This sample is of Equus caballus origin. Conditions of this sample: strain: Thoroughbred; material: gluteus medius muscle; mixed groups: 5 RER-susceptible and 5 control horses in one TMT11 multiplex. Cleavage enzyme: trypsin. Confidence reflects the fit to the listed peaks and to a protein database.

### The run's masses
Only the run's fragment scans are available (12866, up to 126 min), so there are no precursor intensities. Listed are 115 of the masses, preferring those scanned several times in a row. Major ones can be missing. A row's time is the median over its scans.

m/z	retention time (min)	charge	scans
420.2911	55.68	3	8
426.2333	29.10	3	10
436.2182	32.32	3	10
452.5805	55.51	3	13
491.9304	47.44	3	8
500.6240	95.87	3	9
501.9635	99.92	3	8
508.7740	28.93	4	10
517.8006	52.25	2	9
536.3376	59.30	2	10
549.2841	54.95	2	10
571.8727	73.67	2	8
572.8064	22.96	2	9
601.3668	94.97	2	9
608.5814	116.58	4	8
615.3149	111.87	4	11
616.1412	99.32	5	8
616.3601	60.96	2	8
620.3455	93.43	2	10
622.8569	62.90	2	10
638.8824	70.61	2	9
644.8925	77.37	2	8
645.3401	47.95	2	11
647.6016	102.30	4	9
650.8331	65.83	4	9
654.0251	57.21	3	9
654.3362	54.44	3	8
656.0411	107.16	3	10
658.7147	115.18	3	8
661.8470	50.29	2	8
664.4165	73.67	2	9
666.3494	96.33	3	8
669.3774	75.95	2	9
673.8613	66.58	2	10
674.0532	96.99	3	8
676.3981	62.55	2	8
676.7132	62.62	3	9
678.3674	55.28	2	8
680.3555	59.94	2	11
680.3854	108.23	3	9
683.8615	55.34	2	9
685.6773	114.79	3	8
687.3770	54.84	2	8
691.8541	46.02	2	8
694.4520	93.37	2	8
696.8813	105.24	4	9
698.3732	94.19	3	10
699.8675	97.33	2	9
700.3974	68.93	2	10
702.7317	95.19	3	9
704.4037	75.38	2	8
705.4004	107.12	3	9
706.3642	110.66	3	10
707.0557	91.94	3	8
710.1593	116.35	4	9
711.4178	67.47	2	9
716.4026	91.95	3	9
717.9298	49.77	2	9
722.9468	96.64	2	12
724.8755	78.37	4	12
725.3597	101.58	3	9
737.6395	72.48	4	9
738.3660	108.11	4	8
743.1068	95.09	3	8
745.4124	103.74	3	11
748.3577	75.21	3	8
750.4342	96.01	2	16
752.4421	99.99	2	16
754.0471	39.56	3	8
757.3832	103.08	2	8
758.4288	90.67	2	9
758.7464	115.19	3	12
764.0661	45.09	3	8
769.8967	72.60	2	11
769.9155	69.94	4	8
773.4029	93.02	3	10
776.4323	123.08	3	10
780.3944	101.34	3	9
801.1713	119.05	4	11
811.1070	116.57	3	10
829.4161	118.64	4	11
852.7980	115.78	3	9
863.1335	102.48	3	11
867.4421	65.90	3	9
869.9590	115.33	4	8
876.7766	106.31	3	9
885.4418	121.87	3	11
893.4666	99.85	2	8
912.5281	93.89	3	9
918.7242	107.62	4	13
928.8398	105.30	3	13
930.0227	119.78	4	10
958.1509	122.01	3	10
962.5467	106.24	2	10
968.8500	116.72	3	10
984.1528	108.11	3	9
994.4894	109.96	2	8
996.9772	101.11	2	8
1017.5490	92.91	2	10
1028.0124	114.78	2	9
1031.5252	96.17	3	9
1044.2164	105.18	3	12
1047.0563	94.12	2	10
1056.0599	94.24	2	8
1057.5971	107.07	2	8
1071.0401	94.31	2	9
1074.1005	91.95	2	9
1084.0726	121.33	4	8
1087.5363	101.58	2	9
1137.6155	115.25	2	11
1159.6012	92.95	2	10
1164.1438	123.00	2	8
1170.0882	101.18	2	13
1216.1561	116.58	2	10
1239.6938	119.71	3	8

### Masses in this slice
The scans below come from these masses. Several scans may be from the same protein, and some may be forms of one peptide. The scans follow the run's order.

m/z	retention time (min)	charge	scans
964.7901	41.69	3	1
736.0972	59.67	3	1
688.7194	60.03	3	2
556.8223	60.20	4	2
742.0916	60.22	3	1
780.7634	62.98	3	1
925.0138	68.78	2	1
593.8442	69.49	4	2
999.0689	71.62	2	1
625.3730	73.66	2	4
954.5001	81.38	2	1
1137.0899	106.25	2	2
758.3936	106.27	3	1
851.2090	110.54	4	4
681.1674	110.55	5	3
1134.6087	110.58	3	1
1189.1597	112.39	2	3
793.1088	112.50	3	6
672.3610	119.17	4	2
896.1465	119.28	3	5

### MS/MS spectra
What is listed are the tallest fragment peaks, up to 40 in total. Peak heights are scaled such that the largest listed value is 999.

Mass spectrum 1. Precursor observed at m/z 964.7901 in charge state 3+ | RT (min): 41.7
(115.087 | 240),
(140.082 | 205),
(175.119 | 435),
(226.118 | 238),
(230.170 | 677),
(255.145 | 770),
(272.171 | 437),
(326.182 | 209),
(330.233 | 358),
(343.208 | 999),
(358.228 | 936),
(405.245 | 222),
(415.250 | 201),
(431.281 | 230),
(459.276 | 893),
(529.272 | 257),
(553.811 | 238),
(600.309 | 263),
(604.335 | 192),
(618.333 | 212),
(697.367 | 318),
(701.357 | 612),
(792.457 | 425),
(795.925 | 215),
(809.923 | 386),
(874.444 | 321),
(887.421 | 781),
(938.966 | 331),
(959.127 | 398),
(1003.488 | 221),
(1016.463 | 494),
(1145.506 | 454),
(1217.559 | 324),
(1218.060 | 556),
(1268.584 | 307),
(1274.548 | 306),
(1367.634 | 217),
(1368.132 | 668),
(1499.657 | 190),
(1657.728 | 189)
Sequence: [+229.1629]-QTPPRPAEETGPQEEEGETAGEAPR
ID confidence: 0.99
Next best: none in contention
Identified fragments: {"175.119": "y1", "226.118": "internal-PQ", "230.170": "intact tag", "255.145": "y2-NH3", "272.171": "y2", "326.182": "y3-NH3", "330.233": "a1", "343.208": "y3", "358.228": "b1", "405.245": "b5++", "431.281": "a2", "459.276": "b2", "529.272": "y5", "553.811": "b8++", "600.309": "y6", "618.333": "b9++", "697.367": "b11++", "701.357": "y7", "792.457": "b5-NH3", "809.923": "b13++", "874.444": "b14++", "887.421": "y9", "938.966": "b15++", "959.127": "parent-NH3+++", "1003.488": "b16++", "1016.463": "y10", "1145.506": "y11", "1217.559": "y23++", "1218.060": "y23++ isotope", "1274.548": "y12", "1499.657": "y14", "1657.728": "y16"}

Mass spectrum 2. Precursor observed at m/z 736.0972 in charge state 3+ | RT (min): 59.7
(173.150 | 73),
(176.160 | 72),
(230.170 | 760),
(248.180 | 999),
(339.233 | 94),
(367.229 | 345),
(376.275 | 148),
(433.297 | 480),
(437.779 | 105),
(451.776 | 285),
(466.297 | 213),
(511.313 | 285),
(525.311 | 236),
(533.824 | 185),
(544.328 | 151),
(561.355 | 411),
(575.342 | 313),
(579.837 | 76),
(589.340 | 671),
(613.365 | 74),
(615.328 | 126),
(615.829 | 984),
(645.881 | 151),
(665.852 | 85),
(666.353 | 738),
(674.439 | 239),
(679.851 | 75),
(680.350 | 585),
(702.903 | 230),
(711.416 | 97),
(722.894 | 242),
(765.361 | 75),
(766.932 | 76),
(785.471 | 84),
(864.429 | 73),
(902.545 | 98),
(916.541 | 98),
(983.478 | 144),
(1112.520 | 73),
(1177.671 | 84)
Sequence: [+229.1629]-K[+229.1629]NSNFQLNQLQGK[+229.1629]
ID confidence: 0.99
Next best: none in contention
Identified fragments: {"230.170": "intact tag", "376.275": "y1", "433.297": "y2", "451.776": "b4++", "525.311": "b5++", "544.328": "y3-NH3", "561.355": "y3", "589.340": "b6++", "645.881": "b7++", "674.439": "y4", "702.903": "b8++", "766.932": "b9++", "785.471": "y5-NH3", "902.545": "b4", "916.541": "y6", "1177.671": "b6"}

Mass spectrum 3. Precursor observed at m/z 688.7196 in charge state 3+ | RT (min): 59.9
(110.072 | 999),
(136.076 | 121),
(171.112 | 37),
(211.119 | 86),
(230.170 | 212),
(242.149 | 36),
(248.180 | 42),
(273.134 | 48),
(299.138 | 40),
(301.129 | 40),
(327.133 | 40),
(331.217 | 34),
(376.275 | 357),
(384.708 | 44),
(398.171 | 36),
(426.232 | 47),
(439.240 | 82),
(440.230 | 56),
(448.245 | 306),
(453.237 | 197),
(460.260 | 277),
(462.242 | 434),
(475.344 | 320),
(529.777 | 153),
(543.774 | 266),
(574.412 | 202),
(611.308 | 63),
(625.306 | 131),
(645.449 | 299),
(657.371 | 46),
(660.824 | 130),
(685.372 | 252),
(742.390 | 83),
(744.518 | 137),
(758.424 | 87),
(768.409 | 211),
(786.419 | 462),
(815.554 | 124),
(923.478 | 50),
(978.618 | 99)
Sequence: [+229.1629]-TEPQTHYYAVAVVK[+229.1629]
ID confidence: 0.99
Next best: none in contention
Identified fragments: {"110.072": "imm H", "136.076": "imm Y", "171.112": "internal-AV", "230.170": "intact tag", "242.149": "internal-AVA", "273.134": "internal-HY-CO", "299.138": "internal-YY-CO", "301.129": "internal-HY", "327.133": "internal-YY", "331.217": "b1", "376.275": "y1", "398.171": "internal-YYA", "453.237": "b6-H2O++", "460.260": "b2", "462.242": "b6++", "475.344": "y2", "543.774": "b7++", "574.412": "y3", "625.306": "b8++", "645.449": "y4", "660.824": "b9++", "685.372": "b4", "744.518": "y5", "758.424": "a5", "768.409": "b5-H2O", "786.419": "b5", "815.554": "y6", "923.478": "b6", "978.618": "y7"}

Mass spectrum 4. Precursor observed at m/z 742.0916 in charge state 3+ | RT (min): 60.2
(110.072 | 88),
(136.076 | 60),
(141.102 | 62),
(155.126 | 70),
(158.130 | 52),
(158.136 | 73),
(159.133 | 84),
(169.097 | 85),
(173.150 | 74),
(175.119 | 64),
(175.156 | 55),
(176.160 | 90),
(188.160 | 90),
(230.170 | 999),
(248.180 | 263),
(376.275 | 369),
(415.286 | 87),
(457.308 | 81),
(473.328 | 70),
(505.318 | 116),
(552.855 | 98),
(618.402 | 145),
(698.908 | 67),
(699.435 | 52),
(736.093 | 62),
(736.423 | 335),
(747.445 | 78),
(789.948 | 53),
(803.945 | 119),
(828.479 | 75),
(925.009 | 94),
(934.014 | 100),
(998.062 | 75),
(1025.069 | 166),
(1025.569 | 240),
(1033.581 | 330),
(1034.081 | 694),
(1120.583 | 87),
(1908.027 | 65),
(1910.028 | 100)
Sequence: [+229.1629]-ARIEEYEK[+229.1629]ELEK[+229.1629]
ID confidence: 0.99
Next best: none in contention
Identified fragments: {"136.076": "imm Y", "230.170": "intact tag", "376.275": "y1", "457.308": "b2", "505.318": "y2", "552.855": "y5++", "618.402": "y3", "698.908": "y7++", "699.435": "b4", "736.093": "parent-H2O+++", "736.423": "parent-NH3+++", "747.445": "y4", "803.945": "b9++", "828.479": "b5", "925.009": "b11++", "1120.583": "b7"}

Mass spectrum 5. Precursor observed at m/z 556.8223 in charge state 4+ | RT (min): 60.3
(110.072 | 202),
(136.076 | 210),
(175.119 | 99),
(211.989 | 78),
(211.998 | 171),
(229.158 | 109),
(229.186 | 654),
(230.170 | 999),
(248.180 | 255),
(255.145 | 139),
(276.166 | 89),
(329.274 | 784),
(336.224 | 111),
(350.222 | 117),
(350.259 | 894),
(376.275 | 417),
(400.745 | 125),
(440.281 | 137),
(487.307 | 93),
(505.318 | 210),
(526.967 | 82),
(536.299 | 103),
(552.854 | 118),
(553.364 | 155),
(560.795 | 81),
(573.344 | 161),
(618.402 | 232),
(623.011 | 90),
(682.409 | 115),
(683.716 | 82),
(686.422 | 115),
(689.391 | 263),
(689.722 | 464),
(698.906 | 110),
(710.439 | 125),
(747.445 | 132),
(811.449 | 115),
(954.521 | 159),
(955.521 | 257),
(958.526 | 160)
Same neutral mass as scan 4, in a different charge state and at about the same time. The peaks in common include scan 4's y1, y2, y3, y4, y5++ and y7++.
Sequence: [+229.1629]-ARIEEYEK[+229.1629]ELEK[+229.1629]
ID confidence: 0.99
Next best: none in contention
Identified fragments: {"136.076": "imm Y", "229.158": "b2++", "230.170": "intact tag", "350.222": "b4++", "376.275": "y1", "440.281": "b2-NH3", "487.307": "y2-H2O", "505.318": "y2", "536.299": "b9+++", "552.854": "y5++", "553.364": "b3-NH3", "560.795": "b7++", "618.402": "y3", "682.409": "b4-NH3", "698.906": "y7++", "747.445": "y4", "811.449": "b5-NH3"}

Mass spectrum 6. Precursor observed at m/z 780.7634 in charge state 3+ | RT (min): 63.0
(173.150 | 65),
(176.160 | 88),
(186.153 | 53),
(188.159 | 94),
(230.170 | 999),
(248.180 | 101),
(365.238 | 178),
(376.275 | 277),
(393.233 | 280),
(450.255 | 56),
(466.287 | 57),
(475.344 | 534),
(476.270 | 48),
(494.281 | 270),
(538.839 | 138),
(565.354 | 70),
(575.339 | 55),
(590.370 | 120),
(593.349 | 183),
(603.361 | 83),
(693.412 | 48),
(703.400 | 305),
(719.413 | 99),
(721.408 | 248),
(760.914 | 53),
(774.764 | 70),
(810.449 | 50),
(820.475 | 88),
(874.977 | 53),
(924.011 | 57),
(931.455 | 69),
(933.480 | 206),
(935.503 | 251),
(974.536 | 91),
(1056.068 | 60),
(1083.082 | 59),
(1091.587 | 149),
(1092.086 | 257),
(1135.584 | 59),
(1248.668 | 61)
Sequence: [+229.1629]-YTVQVDAEEK[+229.1629]EDVK[+229.1629]
ID confidence: 0.99
Next best: none in contention
Identified fragments: {"230.170": "intact tag", "365.238": "a1", "376.275": "y1", "393.233": "b1", "466.287": "a2", "475.344": "y2", "476.270": "b2-H2O", "494.281": "b2", "538.839": "y5++", "565.354": "a3", "575.339": "b3-H2O", "590.370": "y3", "593.349": "b3", "603.361": "y6++", "693.412": "a4", "703.400": "y8++", "719.413": "y4", "721.408": "b4", "760.914": "y9++", "774.764": "parent-H2O+++", "810.449": "y10++", "820.475": "b5", "924.011": "y12++", "933.480": "b12++", "935.503": "b6", "974.536": "y13++", "1135.584": "b8"}

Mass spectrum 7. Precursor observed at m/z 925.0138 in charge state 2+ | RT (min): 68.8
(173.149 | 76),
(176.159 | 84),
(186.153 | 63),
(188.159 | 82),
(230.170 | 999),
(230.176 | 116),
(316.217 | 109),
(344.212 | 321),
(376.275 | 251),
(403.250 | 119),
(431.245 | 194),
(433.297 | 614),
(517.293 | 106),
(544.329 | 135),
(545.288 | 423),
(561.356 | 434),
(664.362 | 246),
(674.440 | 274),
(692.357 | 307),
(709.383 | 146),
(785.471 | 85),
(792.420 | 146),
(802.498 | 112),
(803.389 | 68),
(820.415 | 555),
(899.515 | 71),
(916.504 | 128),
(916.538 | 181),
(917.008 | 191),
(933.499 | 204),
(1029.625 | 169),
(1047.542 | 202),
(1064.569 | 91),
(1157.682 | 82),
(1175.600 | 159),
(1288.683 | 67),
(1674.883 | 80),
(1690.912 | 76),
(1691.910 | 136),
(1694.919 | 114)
Relative to scan 2, the neutral mass is about 357.26 Da lighter. The peaks in common include scan 2's y1, y2, y3, y4 and y6. Shifted by that mass: that scan's b4 to 545.288 (b3 here), b6 to 820.415 (b5 here).
Sequence: [+229.1629]-NSNFQLNQLQGK[+229.1629]
ID confidence: 0.99
Next best: none in contention
Identified fragments: {"230.170": "intact tag", "316.217": "a1", "344.212": "b1", "376.275": "y1", "403.250": "a2", "431.245": "b2", "433.297": "y2", "517.293": "a3", "544.329": "y3-NH3", "545.288": "b3", "561.356": "y3", "664.362": "a4", "674.440": "y4", "692.357": "b4", "785.471": "y5-NH3", "792.420": "a5", "802.498": "y5", "803.389": "b5-NH3", "820.415": "b5", "899.515": "y6-NH3", "916.504": "parent-NH3++", "916.538": "y6", "917.008": "parent-NH3++ isotope", "933.499": "b6", "1029.625": "y7", "1047.542": "b7", "1157.682": "y8", "1175.600": "b8", "1288.683": "b9"}

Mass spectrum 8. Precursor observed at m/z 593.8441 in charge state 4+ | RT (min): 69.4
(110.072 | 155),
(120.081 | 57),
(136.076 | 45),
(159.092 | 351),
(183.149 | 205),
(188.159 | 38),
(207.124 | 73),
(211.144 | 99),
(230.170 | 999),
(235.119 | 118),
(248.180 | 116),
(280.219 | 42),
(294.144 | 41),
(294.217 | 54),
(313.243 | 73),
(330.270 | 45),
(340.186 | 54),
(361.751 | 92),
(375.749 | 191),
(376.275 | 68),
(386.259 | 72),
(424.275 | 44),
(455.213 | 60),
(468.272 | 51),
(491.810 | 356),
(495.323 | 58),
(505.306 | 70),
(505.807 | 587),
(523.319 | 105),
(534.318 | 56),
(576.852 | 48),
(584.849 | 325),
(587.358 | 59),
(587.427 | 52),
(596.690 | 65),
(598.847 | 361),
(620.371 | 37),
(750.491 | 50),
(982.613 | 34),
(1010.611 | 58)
Sequence: [+229.1629]-K[+229.1629]YPYWPHK[+229.1629]PIENL
ID confidence: 0.99
Next best: none in contention
Identified fragments: {"110.072": "imm H", "136.076": "imm Y", "159.092": "imm W", "230.170": "intact tag", "294.217": "b1++", "340.186": "internal-PIE", "375.749": "b2++", "424.275": "b3++", "505.807": "b4++", "587.427": "b1", "596.690": "b8+++", "598.847": "b5++", "750.491": "b2", "982.613": "a4", "1010.611": "b4"}

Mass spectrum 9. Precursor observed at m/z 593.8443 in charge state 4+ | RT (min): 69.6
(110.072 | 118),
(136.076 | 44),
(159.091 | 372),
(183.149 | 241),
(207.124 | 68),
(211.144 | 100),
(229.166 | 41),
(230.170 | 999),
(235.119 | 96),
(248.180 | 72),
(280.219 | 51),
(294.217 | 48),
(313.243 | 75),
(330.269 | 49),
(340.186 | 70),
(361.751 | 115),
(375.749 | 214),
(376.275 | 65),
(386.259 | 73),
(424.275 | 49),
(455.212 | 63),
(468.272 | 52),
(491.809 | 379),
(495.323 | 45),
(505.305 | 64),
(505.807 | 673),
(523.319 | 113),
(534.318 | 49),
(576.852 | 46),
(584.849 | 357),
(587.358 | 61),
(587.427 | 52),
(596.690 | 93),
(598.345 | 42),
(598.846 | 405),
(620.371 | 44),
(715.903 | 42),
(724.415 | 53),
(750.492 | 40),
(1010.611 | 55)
The same precursor as scan 8 and at about the same time. The peaks in common include that scan's b1++, b2, b2++, b3++, b4, b4++, b5++ and b8+++.
Sequence: [+229.1629]-K[+229.1629]YPYWPHK[+229.1629]PIENL
ID confidence: 0.99
Next best: none in contention
Identified fragments: {"110.072": "imm H", "136.076": "imm Y", "159.091": "imm W", "230.170": "intact tag", "294.217": "b1++", "340.186": "internal-PIE", "375.749": "b2++", "424.275": "b3++", "505.807": "b4++", "587.427": "b1", "596.690": "b8+++", "598.846": "b5++", "715.903": "b7++", "750.492": "b2", "1010.611": "b4"}

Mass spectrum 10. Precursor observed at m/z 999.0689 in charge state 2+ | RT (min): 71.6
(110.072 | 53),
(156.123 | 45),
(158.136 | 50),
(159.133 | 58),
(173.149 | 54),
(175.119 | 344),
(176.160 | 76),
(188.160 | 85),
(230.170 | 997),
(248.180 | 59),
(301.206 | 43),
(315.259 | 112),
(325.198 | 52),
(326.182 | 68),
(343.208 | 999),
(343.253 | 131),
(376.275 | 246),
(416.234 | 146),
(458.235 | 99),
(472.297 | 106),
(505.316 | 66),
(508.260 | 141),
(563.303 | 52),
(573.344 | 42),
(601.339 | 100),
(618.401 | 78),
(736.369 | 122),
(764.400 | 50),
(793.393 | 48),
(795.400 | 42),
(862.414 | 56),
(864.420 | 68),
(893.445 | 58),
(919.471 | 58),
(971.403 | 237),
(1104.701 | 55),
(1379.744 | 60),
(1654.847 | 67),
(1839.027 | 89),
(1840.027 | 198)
Against scan 4, the neutral mass is about 227.13 Da lighter. Shared peaks include scan 4's y1, y2 and y3. Moved by the same mass: that scan's b4 to 472.297 (b2 here), b5 to 601.339 (b3 here), b7 to 893.445 (b5 here).
Sequence: [+229.1629]-IEEYEK[+229.1629]ELEK[+229.1629]
ID confidence: 0.99
Next best: none in contention
Identified fragments: {"230.170": "intact tag", "315.259": "a1", "343.253": "b1", "376.275": "y1", "472.297": "b2", "505.316": "y2", "573.344": "a3", "601.339": "b3", "618.401": "y3", "764.400": "b4", "893.445": "b5", "1104.701": "y5", "1379.744": "b7"}

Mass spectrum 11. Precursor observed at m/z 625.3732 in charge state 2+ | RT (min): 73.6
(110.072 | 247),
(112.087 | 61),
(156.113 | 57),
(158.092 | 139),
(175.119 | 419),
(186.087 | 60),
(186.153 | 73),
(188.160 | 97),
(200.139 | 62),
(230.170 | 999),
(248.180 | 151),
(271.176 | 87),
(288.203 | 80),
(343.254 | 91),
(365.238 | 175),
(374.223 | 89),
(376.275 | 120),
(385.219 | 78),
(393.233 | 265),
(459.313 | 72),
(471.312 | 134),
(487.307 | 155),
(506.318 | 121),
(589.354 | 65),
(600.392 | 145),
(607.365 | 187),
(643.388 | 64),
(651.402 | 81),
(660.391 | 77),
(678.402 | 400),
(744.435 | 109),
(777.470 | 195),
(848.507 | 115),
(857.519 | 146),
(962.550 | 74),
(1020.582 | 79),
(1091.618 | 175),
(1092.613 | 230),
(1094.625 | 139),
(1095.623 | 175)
Sequence: [+229.1629]-YLTAVANLR
ID confidence: 0.99
Next best: none in contention
Identified fragments: {"112.087": "imm R-NH3", "158.092": "y1-NH3", "175.119": "y1", "186.087": "internal-AN", "230.170": "intact tag", "271.176": "y2-NH3", "288.203": "y2", "365.238": "a1", "385.219": "y3-NH3", "393.233": "b1", "506.318": "b2", "589.354": "b3-H2O", "607.365": "b3", "643.388": "y6", "660.391": "b4-H2O", "678.402": "b4", "744.435": "y7", "777.470": "b5", "848.507": "b6", "857.519": "y8", "962.550": "b7"}

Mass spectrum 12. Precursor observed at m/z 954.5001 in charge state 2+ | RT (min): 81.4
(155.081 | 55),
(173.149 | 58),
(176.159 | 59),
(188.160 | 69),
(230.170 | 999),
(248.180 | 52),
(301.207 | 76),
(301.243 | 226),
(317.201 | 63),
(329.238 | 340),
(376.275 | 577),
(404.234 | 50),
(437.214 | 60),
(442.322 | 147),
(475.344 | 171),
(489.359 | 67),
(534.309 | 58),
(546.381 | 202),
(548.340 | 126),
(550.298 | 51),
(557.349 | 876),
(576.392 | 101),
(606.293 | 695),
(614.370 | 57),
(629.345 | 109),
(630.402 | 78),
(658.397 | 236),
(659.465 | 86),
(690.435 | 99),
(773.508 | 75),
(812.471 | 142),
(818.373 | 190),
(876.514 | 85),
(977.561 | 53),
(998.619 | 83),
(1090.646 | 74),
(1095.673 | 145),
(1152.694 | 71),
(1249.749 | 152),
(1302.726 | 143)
Sequence: [+229.1629]-SSSDPDLTWNSLK[+229.1629]
ID confidence: 0.99
Next best: none in contention
Identified fragments: {"230.170": "intact tag", "317.201": "b1", "376.275": "y1", "404.234": "b2", "489.359": "y2", "576.392": "y3", "606.293": "b4", "690.435": "y4", "818.373": "b6", "876.514": "y5", "977.561": "y6", "1090.646": "y7", "1302.726": "y9"}

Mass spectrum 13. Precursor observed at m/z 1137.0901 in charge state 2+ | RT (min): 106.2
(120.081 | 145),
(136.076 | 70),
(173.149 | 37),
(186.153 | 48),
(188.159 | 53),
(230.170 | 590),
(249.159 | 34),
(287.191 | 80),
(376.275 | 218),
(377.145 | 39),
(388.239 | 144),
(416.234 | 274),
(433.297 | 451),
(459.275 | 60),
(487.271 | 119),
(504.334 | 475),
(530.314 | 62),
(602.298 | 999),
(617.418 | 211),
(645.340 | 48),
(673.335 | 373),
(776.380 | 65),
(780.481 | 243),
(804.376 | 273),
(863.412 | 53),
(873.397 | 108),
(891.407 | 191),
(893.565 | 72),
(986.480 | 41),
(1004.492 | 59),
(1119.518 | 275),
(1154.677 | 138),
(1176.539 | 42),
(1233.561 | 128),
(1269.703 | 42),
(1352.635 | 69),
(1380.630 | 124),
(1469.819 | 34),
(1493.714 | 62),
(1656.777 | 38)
Sequence: [+229.1629]-GEADAMSLDGGFIYIAGK[+229.1629]
ID confidence: 0.99
Next best: none in contention
Identified fragments: {"120.081": "imm F", "136.076": "imm Y", "230.170": "intact tag", "287.191": "b1", "376.275": "y1", "377.145": "internal-DGGF", "388.239": "a2", "416.234": "b2", "433.297": "y2", "459.275": "a3", "487.271": "b3", "504.334": "y3", "602.298": "b4", "617.418": "y4", "645.340": "a5", "673.335": "b5", "776.380": "a6", "780.481": "y5", "804.376": "b6", "863.412": "a7", "873.397": "b7-H2O", "891.407": "b7", "893.565": "y6", "986.480": "b8-H2O", "1004.492": "b8", "1119.518": "b9", "1154.677": "y9", "1176.539": "b10", "1233.561": "b11", "1269.703": "y10", "1352.635": "a12", "1380.630": "b12", "1469.819": "y12", "1493.714": "b13", "1656.777": "b14"}

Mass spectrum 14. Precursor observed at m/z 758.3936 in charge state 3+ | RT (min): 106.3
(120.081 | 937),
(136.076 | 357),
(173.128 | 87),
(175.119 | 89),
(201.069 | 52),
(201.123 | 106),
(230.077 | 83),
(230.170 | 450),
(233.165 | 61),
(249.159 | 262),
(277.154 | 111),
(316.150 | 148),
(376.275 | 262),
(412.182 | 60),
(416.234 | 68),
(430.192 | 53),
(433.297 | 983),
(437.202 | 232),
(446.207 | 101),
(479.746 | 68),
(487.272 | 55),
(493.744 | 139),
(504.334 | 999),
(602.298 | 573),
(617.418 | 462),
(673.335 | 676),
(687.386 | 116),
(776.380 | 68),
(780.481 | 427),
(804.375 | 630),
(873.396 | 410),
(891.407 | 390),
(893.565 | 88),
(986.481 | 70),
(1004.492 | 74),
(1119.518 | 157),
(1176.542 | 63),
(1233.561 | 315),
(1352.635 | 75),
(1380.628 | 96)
The same neutral mass as scan 13, at another charge and at about the same time. Shared peaks include scan 13's b11, b12, y1, y2, y3, y4, y5 and y6.
Sequence: [+229.1629]-GEADAMSLDGGFIYIAGK[+229.1629]
ID confidence: 0.99
Next best: none in contention
Identified fragments: {"120.081": "imm F", "136.076": "imm Y", "173.128": "internal-SL-CO", "201.123": "internal-SL", "230.077": "internal-DGG", "230.170": "intact tag", "249.159": "internal-IY-CO", "277.154": "internal-IY", "316.150": "internal-SLD", "376.275": "y1", "416.234": "b2", "433.297": "y2", "487.272": "b3", "504.334": "y3", "602.298": "b4", "617.418": "y4", "673.335": "b5", "776.380": "a6", "780.481": "y5", "804.375": "b6", "873.396": "b7-H2O", "891.407": "b7", "893.565": "y6", "986.481": "b8-H2O", "1004.492": "b8", "1119.518": "b9", "1176.542": "b10", "1233.561": "b11", "1352.635": "a12", "1380.628": "b12"}

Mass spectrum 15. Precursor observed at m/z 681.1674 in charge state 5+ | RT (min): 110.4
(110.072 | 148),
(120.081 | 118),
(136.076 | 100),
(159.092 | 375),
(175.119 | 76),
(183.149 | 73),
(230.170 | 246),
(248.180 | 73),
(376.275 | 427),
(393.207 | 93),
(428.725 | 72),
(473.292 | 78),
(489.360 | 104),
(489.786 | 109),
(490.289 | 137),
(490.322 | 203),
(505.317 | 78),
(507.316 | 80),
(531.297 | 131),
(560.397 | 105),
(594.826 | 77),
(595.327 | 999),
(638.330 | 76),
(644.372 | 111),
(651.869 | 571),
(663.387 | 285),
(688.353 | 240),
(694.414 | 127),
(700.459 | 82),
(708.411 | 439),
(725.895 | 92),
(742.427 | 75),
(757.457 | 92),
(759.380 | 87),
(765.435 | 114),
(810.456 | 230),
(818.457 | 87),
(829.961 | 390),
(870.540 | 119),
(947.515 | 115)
Sequence: [+229.1629]-SVDGK[+229.1629]EDLIWGLLNQAQEHFGTEK[+229.1629]
ID confidence: 0.99
Next best: none in contention
Identified fragments: {"110.072": "imm H", "120.081": "imm F", "159.092": "imm W", "230.170": "intact tag", "376.275": "y1", "473.292": "b5++", "505.317": "y2", "531.297": "b3", "595.327": "b7++", "638.330": "y9++", "651.869": "b8++", "663.387": "y4", "708.411": "b9++", "759.380": "y11++", "810.456": "y5", "829.961": "b11++", "947.515": "y6"}

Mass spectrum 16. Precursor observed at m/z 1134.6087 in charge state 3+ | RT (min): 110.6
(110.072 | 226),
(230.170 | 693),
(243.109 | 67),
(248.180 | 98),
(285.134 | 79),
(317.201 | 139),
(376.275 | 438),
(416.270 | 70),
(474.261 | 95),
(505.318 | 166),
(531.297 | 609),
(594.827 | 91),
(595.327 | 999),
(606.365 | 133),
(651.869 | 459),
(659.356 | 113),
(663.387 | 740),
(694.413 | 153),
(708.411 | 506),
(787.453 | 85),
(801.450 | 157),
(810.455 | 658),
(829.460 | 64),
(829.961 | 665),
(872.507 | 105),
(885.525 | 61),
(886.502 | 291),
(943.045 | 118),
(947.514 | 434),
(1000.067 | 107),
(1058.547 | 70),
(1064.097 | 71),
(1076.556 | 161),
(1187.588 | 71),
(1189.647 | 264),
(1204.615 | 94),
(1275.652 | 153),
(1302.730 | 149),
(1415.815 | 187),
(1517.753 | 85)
Same neutral mass as scan 15, in a different charge state and at about the same time. Shared peaks include scan 15's b8++, b9++, b11++, y1, y2, y4, y5 and y6.
Sequence: [+229.1629]-SVDGK[+229.1629]EDLIWGLLNQAQEHFGTEK[+229.1629]
ID confidence: 0.99
Next best: none in contention
Identified fragments: {"110.072": "imm H", "230.170": "intact tag", "243.109": "internal-NQ", "285.134": "internal-HF", "317.201": "b1", "376.275": "y1", "416.270": "b2", "474.261": "y6++", "505.318": "y2", "531.297": "b3", "595.327": "b7++", "606.365": "y3", "651.869": "b8++", "659.356": "internal-DGK[+229.1629]E", "663.387": "y4", "708.411": "b9++", "801.450": "b10++", "810.455": "y5", "829.961": "b11++", "886.502": "b12++", "943.045": "b13++", "947.514": "y6", "1000.067": "b14++", "1058.547": "y7-H2O", "1064.097": "b15++", "1076.556": "y7", "1187.588": "y8-NH3", "1189.647": "b7", "1204.615": "y8", "1275.652": "y9", "1302.730": "b8", "1415.815": "b9", "1517.753": "y11"}

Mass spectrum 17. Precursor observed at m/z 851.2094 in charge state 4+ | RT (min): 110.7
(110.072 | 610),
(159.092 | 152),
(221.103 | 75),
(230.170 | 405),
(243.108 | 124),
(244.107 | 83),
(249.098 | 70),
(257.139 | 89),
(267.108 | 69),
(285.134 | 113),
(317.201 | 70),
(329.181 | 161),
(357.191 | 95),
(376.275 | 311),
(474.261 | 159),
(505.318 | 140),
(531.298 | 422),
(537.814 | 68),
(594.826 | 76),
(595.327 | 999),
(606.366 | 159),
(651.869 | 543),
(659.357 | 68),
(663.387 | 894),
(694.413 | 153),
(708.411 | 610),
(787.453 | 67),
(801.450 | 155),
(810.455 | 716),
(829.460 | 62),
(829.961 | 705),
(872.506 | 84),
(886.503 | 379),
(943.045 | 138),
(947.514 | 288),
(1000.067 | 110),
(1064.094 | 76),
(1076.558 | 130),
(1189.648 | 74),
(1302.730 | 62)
Same neutral mass as scan 16, at another charge and at about the same time. Recurring here: scan 16's y1, y2, y3, y4, y5, y6, y6++ and y7.
Sequence: [+229.1629]-SVDGK[+229.1629]EDLIWGLLNQAQEHFGTEK[+229.1629]
ID confidence: 0.99
Next best: none in contention
Identified fragments: {"110.072": "imm H", "159.092": "imm W", "230.170": "intact tag", "243.108": "internal-NQ", "244.107": "internal-WG", "249.098": "internal-EH-H2O", "257.139": "internal-HF-CO", "267.108": "internal-EH", "285.134": "internal-HF", "317.201": "b1", "357.191": "internal-IWG", "376.275": "y1", "474.261": "y6++", "505.318": "y2", "531.298": "b3", "537.814": "b6++", "595.327": "b7++", "606.366": "y3", "651.869": "b8++", "659.357": "internal-DGK[+229.1629]E", "663.387": "y4", "708.411": "b9++", "801.450": "b10++", "810.455": "y5", "829.961": "b11++", "886.503": "b12++", "943.045": "b13++", "947.514": "y6", "1000.067": "b14++", "1064.094": "b15++", "1076.558": "y7", "1189.648": "b7", "1302.730": "b8"}

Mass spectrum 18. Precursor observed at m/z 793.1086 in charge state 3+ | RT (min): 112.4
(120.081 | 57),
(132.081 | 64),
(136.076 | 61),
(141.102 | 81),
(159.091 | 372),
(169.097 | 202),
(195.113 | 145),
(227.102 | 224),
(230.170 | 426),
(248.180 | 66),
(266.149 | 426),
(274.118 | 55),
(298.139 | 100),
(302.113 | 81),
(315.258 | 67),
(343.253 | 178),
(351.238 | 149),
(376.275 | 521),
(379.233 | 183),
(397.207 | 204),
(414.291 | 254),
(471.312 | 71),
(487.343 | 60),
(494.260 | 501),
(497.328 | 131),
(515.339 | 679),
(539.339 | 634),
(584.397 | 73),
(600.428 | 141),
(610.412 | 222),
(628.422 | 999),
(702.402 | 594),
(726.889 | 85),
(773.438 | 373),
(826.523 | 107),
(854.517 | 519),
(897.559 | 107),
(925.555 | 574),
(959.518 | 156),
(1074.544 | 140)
Sequence: [+229.1629]-LATLPEAPPAIDWAYYK[+229.1629]
ID confidence: 0.99
Next best: none in contention
Identified fragments: {"136.076": "imm Y", "141.102": "internal-AP-CO", "159.091": "imm W", "169.097": "internal-AP", "195.113": "internal-PP", "227.102": "internal-PE", "230.170": "intact tag", "266.149": "internal-APP", "274.118": "internal-DW-CO", "298.139": "internal-PEA", "302.113": "internal-DW", "315.258": "a1", "343.253": "b1", "376.275": "y1", "379.233": "internal-PPAI", "397.207": "internal-PAID", "414.291": "b2", "487.343": "a3", "494.260": "internal-PPAID", "497.328": "b3-H2O", "515.339": "b3", "539.339": "y2", "600.428": "a4", "610.412": "b4-H2O", "628.422": "b4", "702.402": "y3", "726.889": "y10++", "773.438": "y4", "826.523": "a6", "854.517": "b6", "897.559": "a7", "925.555": "b7", "959.518": "y5", "1074.544": "y6"}

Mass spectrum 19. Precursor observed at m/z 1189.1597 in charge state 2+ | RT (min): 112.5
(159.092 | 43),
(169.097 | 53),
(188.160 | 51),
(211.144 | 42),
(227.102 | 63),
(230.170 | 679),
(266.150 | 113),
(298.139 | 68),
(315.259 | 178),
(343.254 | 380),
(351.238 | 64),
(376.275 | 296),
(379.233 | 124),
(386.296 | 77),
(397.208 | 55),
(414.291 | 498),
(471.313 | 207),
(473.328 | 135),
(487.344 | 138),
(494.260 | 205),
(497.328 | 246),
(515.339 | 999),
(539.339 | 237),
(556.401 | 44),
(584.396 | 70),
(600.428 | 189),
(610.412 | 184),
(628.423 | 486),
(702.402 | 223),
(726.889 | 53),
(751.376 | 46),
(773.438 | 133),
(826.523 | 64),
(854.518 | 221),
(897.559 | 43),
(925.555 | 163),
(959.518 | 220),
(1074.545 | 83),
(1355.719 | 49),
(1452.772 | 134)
Same neutral mass as scan 18, in a different charge state and at about the same time. Recurring here: that scan's b7, y1, y2, y3, y4, y5, y6 and y10++.
Sequence: [+229.1629]-LATLPEAPPAIDWAYYK[+229.1629]
ID confidence: 0.99
Next best: none in contention
Identified fragments: {"159.092": "imm W", "169.097": "internal-AP", "211.144": "internal-LP", "227.102": "internal-PE", "230.170": "intact tag", "266.150": "internal-APP", "298.139": "internal-PEA", "315.259": "a1", "343.254": "b1", "376.275": "y1", "379.233": "internal-PPAI", "386.296": "a2", "397.208": "internal-PAID", "414.291": "b2", "487.344": "a3", "494.260": "internal-PPAID", "497.328": "b3-H2O", "515.339": "b3", "539.339": "y2", "600.428": "a4", "610.412": "b4-H2O", "628.423": "b4", "702.402": "y3", "726.889": "y10++", "773.438": "y4", "826.523": "a6", "854.518": "b6", "897.559": "a7", "925.555": "b7", "959.518": "y5", "1074.545": "y6", "1355.719": "y9", "1452.772": "y10"}

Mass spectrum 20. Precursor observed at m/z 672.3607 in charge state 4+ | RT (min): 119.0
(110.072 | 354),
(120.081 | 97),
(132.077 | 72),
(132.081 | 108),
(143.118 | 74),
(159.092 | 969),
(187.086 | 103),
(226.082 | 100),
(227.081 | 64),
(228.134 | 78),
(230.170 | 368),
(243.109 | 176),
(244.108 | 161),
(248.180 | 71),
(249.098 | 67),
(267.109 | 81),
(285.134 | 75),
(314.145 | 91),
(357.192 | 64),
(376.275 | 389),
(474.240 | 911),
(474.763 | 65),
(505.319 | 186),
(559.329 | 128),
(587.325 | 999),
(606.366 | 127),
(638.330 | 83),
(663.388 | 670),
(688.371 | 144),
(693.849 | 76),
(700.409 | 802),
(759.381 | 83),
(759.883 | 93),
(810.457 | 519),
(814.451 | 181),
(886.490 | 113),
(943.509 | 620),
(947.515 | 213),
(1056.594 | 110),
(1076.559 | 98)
Compared with scan 15, this peptide measures about 715.39 Da lighter. The peaks in common include scan 15's y1, y2, y4, y5, y6, y9++ and y11++.
Sequence: [+229.1629]-EDLIWGLLNQAQEHFGTEK[+229.1629]
ID confidence: 0.99
Next best: none in contention
Identified fragments: {"110.072": "imm H", "120.081": "imm F", "159.092": "imm W", "228.134": "internal-LN", "230.170": "intact tag", "243.109": "internal-NQ", "244.108": "internal-WG", "249.098": "internal-EH-H2O", "267.109": "internal-EH", "285.134": "internal-HF", "314.145": "internal-NQA", "357.192": "internal-IWG", "376.275": "y1", "474.240": "b2", "505.319": "y2", "559.329": "a3", "587.325": "b3", "606.366": "y3", "638.330": "y9++", "663.388": "y4", "693.849": "y10-NH3++", "700.409": "b4", "759.381": "y11++", "759.883": "y11++ isotope", "810.457": "y5", "886.490": "b5", "943.509": "b6", "947.515": "y6", "1056.594": "b7", "1076.559": "y7"}

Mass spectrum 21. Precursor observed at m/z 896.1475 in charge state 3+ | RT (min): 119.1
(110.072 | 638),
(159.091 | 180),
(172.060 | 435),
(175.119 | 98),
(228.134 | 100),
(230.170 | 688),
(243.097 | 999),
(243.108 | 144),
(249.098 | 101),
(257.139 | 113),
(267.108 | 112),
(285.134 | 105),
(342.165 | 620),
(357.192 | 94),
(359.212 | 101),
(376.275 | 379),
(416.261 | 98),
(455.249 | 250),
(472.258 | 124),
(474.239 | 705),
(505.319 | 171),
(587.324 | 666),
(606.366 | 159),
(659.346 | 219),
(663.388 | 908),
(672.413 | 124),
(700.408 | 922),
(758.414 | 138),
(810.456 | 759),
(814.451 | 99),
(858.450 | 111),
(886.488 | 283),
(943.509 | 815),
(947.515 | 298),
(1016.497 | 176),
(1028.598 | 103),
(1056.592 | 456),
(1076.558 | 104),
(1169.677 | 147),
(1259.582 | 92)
The same neutral mass as scan 20, in a different charge state and at about the same time. The peaks in common include that scan's b7, y1, y2, y3, y4, y5, y6 and y7.
Sequence: [+229.1629]-EDLIWGLLNQAQEHFGTEK[+229.1629]
ID confidence: 0.99
Next best: none in contention
Identified fragments: {"110.072": "imm H", "159.091": "imm W", "228.134": "internal-LN", "230.170": "intact tag", "243.108": "internal-NQ", "249.098": "internal-EH-H2O", "257.139": "internal-HF-CO", "267.108": "internal-EH", "285.134": "internal-HF", "357.192": "internal-IWG", "359.212": "b1", "376.275": "y1", "474.239": "b2", "505.319": "y2", "587.324": "b3", "606.366": "y3", "663.388": "y4", "672.413": "a4", "700.408": "b4", "810.456": "y5", "886.488": "b5", "943.509": "b6", "947.515": "y6", "1028.598": "a7", "1056.592": "b7", "1076.558": "y7", "1169.677": "b8"}

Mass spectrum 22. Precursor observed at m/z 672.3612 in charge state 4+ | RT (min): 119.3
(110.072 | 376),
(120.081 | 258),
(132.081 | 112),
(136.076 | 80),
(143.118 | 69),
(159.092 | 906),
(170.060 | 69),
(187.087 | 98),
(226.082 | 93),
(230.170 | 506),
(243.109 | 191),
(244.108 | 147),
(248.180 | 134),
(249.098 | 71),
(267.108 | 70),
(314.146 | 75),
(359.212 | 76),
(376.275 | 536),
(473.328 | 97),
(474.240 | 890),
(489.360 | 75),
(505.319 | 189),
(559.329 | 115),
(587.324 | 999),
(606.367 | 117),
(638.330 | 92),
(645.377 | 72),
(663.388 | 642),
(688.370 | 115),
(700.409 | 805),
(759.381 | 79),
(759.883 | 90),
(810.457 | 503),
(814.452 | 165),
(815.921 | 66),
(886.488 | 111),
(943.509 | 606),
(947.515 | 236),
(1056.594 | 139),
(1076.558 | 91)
The same precursor as scan 20 and at about the same time. Recurring here: that scan's y2, y3, y4, y5, y6, y7, y9++ and y11++.
Sequence: [+229.1629]-EDLIWGLLNQAQEHFGTEK[+229.1629]
ID confidence: 0.99
Next best: none in contention
Identified fragments: {"110.072": "imm H", "120.081": "imm F", "159.092": "imm W", "230.170": "intact tag", "243.109": "internal-NQ", "244.108": "internal-WG", "249.098": "internal-EH-H2O", "267.108": "internal-EH", "314.146": "internal-NQA", "359.212": "b1", "376.275": "y1", "474.240": "b2", "505.319": "y2", "559.329": "a3", "587.324": "b3", "606.367": "y3", "638.330": "y9++", "645.377": "y4-H2O", "663.388": "y4", "700.409": "b4", "759.381": "y11++", "759.883": "y11++ isotope", "810.457": "y5", "815.921": "y12++", "886.488": "b5", "943.509": "b6", "947.515": "y6", "1056.594": "b7", "1076.558": "y7"}

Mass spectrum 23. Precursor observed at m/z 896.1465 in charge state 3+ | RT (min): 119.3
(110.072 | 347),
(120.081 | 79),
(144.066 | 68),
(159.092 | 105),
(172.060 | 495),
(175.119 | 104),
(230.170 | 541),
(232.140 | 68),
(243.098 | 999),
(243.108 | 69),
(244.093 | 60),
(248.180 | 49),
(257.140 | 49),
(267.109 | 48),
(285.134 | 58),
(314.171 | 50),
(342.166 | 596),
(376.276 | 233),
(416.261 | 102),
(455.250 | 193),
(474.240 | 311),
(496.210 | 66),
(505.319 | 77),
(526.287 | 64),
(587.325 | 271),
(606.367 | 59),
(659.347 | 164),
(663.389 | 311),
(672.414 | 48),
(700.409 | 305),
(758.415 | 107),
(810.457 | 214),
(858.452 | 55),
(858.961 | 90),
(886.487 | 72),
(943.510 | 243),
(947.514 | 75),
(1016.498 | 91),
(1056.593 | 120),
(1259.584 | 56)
The same neutral mass as scan 22, at another charge and at about the same time. The peaks in common include that scan's b6, b7, y1, y2, y3, y4, y5 and y6.
Sequence: [+229.1629]-EDLIWGLLNQAQEHFGTEK[+229.1629]
ID confidence: 0.99
Next best: none in contention
Identified fragments: {"110.072": "imm H", "120.081": "imm F", "159.092": "imm W", "230.170": "intact tag", "376.276": "y1", "474.240": "b2", "505.319": "y2", "587.325": "b3", "606.367": "y3", "663.389": "y4", "672.414": "a4", "700.409": "b4", "810.457": "y5", "886.487": "b5", "943.510": "b6", "947.514": "y6", "1056.593": "b7"}

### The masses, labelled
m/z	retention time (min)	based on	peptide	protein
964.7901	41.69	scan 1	[+229.1629]-QTPPRPAEETGPQEEEGETAGEAPR	SPTB
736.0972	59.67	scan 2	[+229.1629]-K[+229.1629]NSNFQLNQLQGK[+229.1629]	TF
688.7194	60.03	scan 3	[+229.1629]-TEPQTHYYAVAVVK[+229.1629]	TF
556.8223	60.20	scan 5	[+229.1629]-ARIEEYEK[+229.1629]ELEK[+229.1629]	ATP5PD
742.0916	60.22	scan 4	[+229.1629]-ARIEEYEK[+229.1629]ELEK[+229.1629]	ATP5PD
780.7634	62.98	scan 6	[+229.1629]-YTVQVDAEEK[+229.1629]EDVK[+229.1629]	ATP5PD
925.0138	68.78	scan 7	[+229.1629]-NSNFQLNQLQGK[+229.1629]	TF
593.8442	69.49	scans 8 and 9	[+229.1629]-K[+229.1629]YPYWPHK[+229.1629]PIENL	ATP5PD
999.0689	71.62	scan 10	[+229.1629]-IEEYEK[+229.1629]ELEK[+229.1629]	ATP5PD
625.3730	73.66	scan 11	[+229.1629]-YLTAVANLR	TF
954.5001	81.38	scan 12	[+229.1629]-SSSDPDLTWNSLK[+229.1629]	TF
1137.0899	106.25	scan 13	[+229.1629]-GEADAMSLDGGFIYIAGK[+229.1629]	TF
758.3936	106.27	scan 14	[+229.1629]-GEADAMSLDGGFIYIAGK[+229.1629]	TF
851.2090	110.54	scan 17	[+229.1629]-SVDGK[+229.1629]EDLIWGLLNQAQEHFGTEK[+229.1629]	TF
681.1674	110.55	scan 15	[+229.1629]-SVDGK[+229.1629]EDLIWGLLNQAQEHFGTEK[+229.1629]	TF
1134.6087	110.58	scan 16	[+229.1629]-SVDGK[+229.1629]EDLIWGLLNQAQEHFGTEK[+229.1629]	TF
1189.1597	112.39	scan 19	[+229.1629]-LATLPEAPPAIDWAYYK[+229.1629]	ATP5PD
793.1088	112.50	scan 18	[+229.1629]-LATLPEAPPAIDWAYYK[+229.1629]	ATP5PD
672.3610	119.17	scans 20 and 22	[+229.1629]-EDLIWGLLNQAQEHFGTEK[+229.1629]	TF
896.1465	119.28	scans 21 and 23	[+229.1629]-EDLIWGLLNQAQEHFGTEK[+229.1629]	TF

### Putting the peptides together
- Scans 2, 3, 7, 11, 12, 13, 14, 15, 16, 17, 20, 21, 22 and 23: 8 peptides of Serotransferrin (TF, P27425). These scans cover residues 105-131, 276-299, 405-422, 457-469 and 682-690 of its 706 residues.
- Scans 4, 5, 6, 8, 9, 10, 18 and 19: 5 peptides of ATP synthase peripheral stalk subunit d (ATP5PD, A0A9L0TAI0). These scans cover residues 80-96, 124-137, 148-159 and 187-199 of its 199 residues.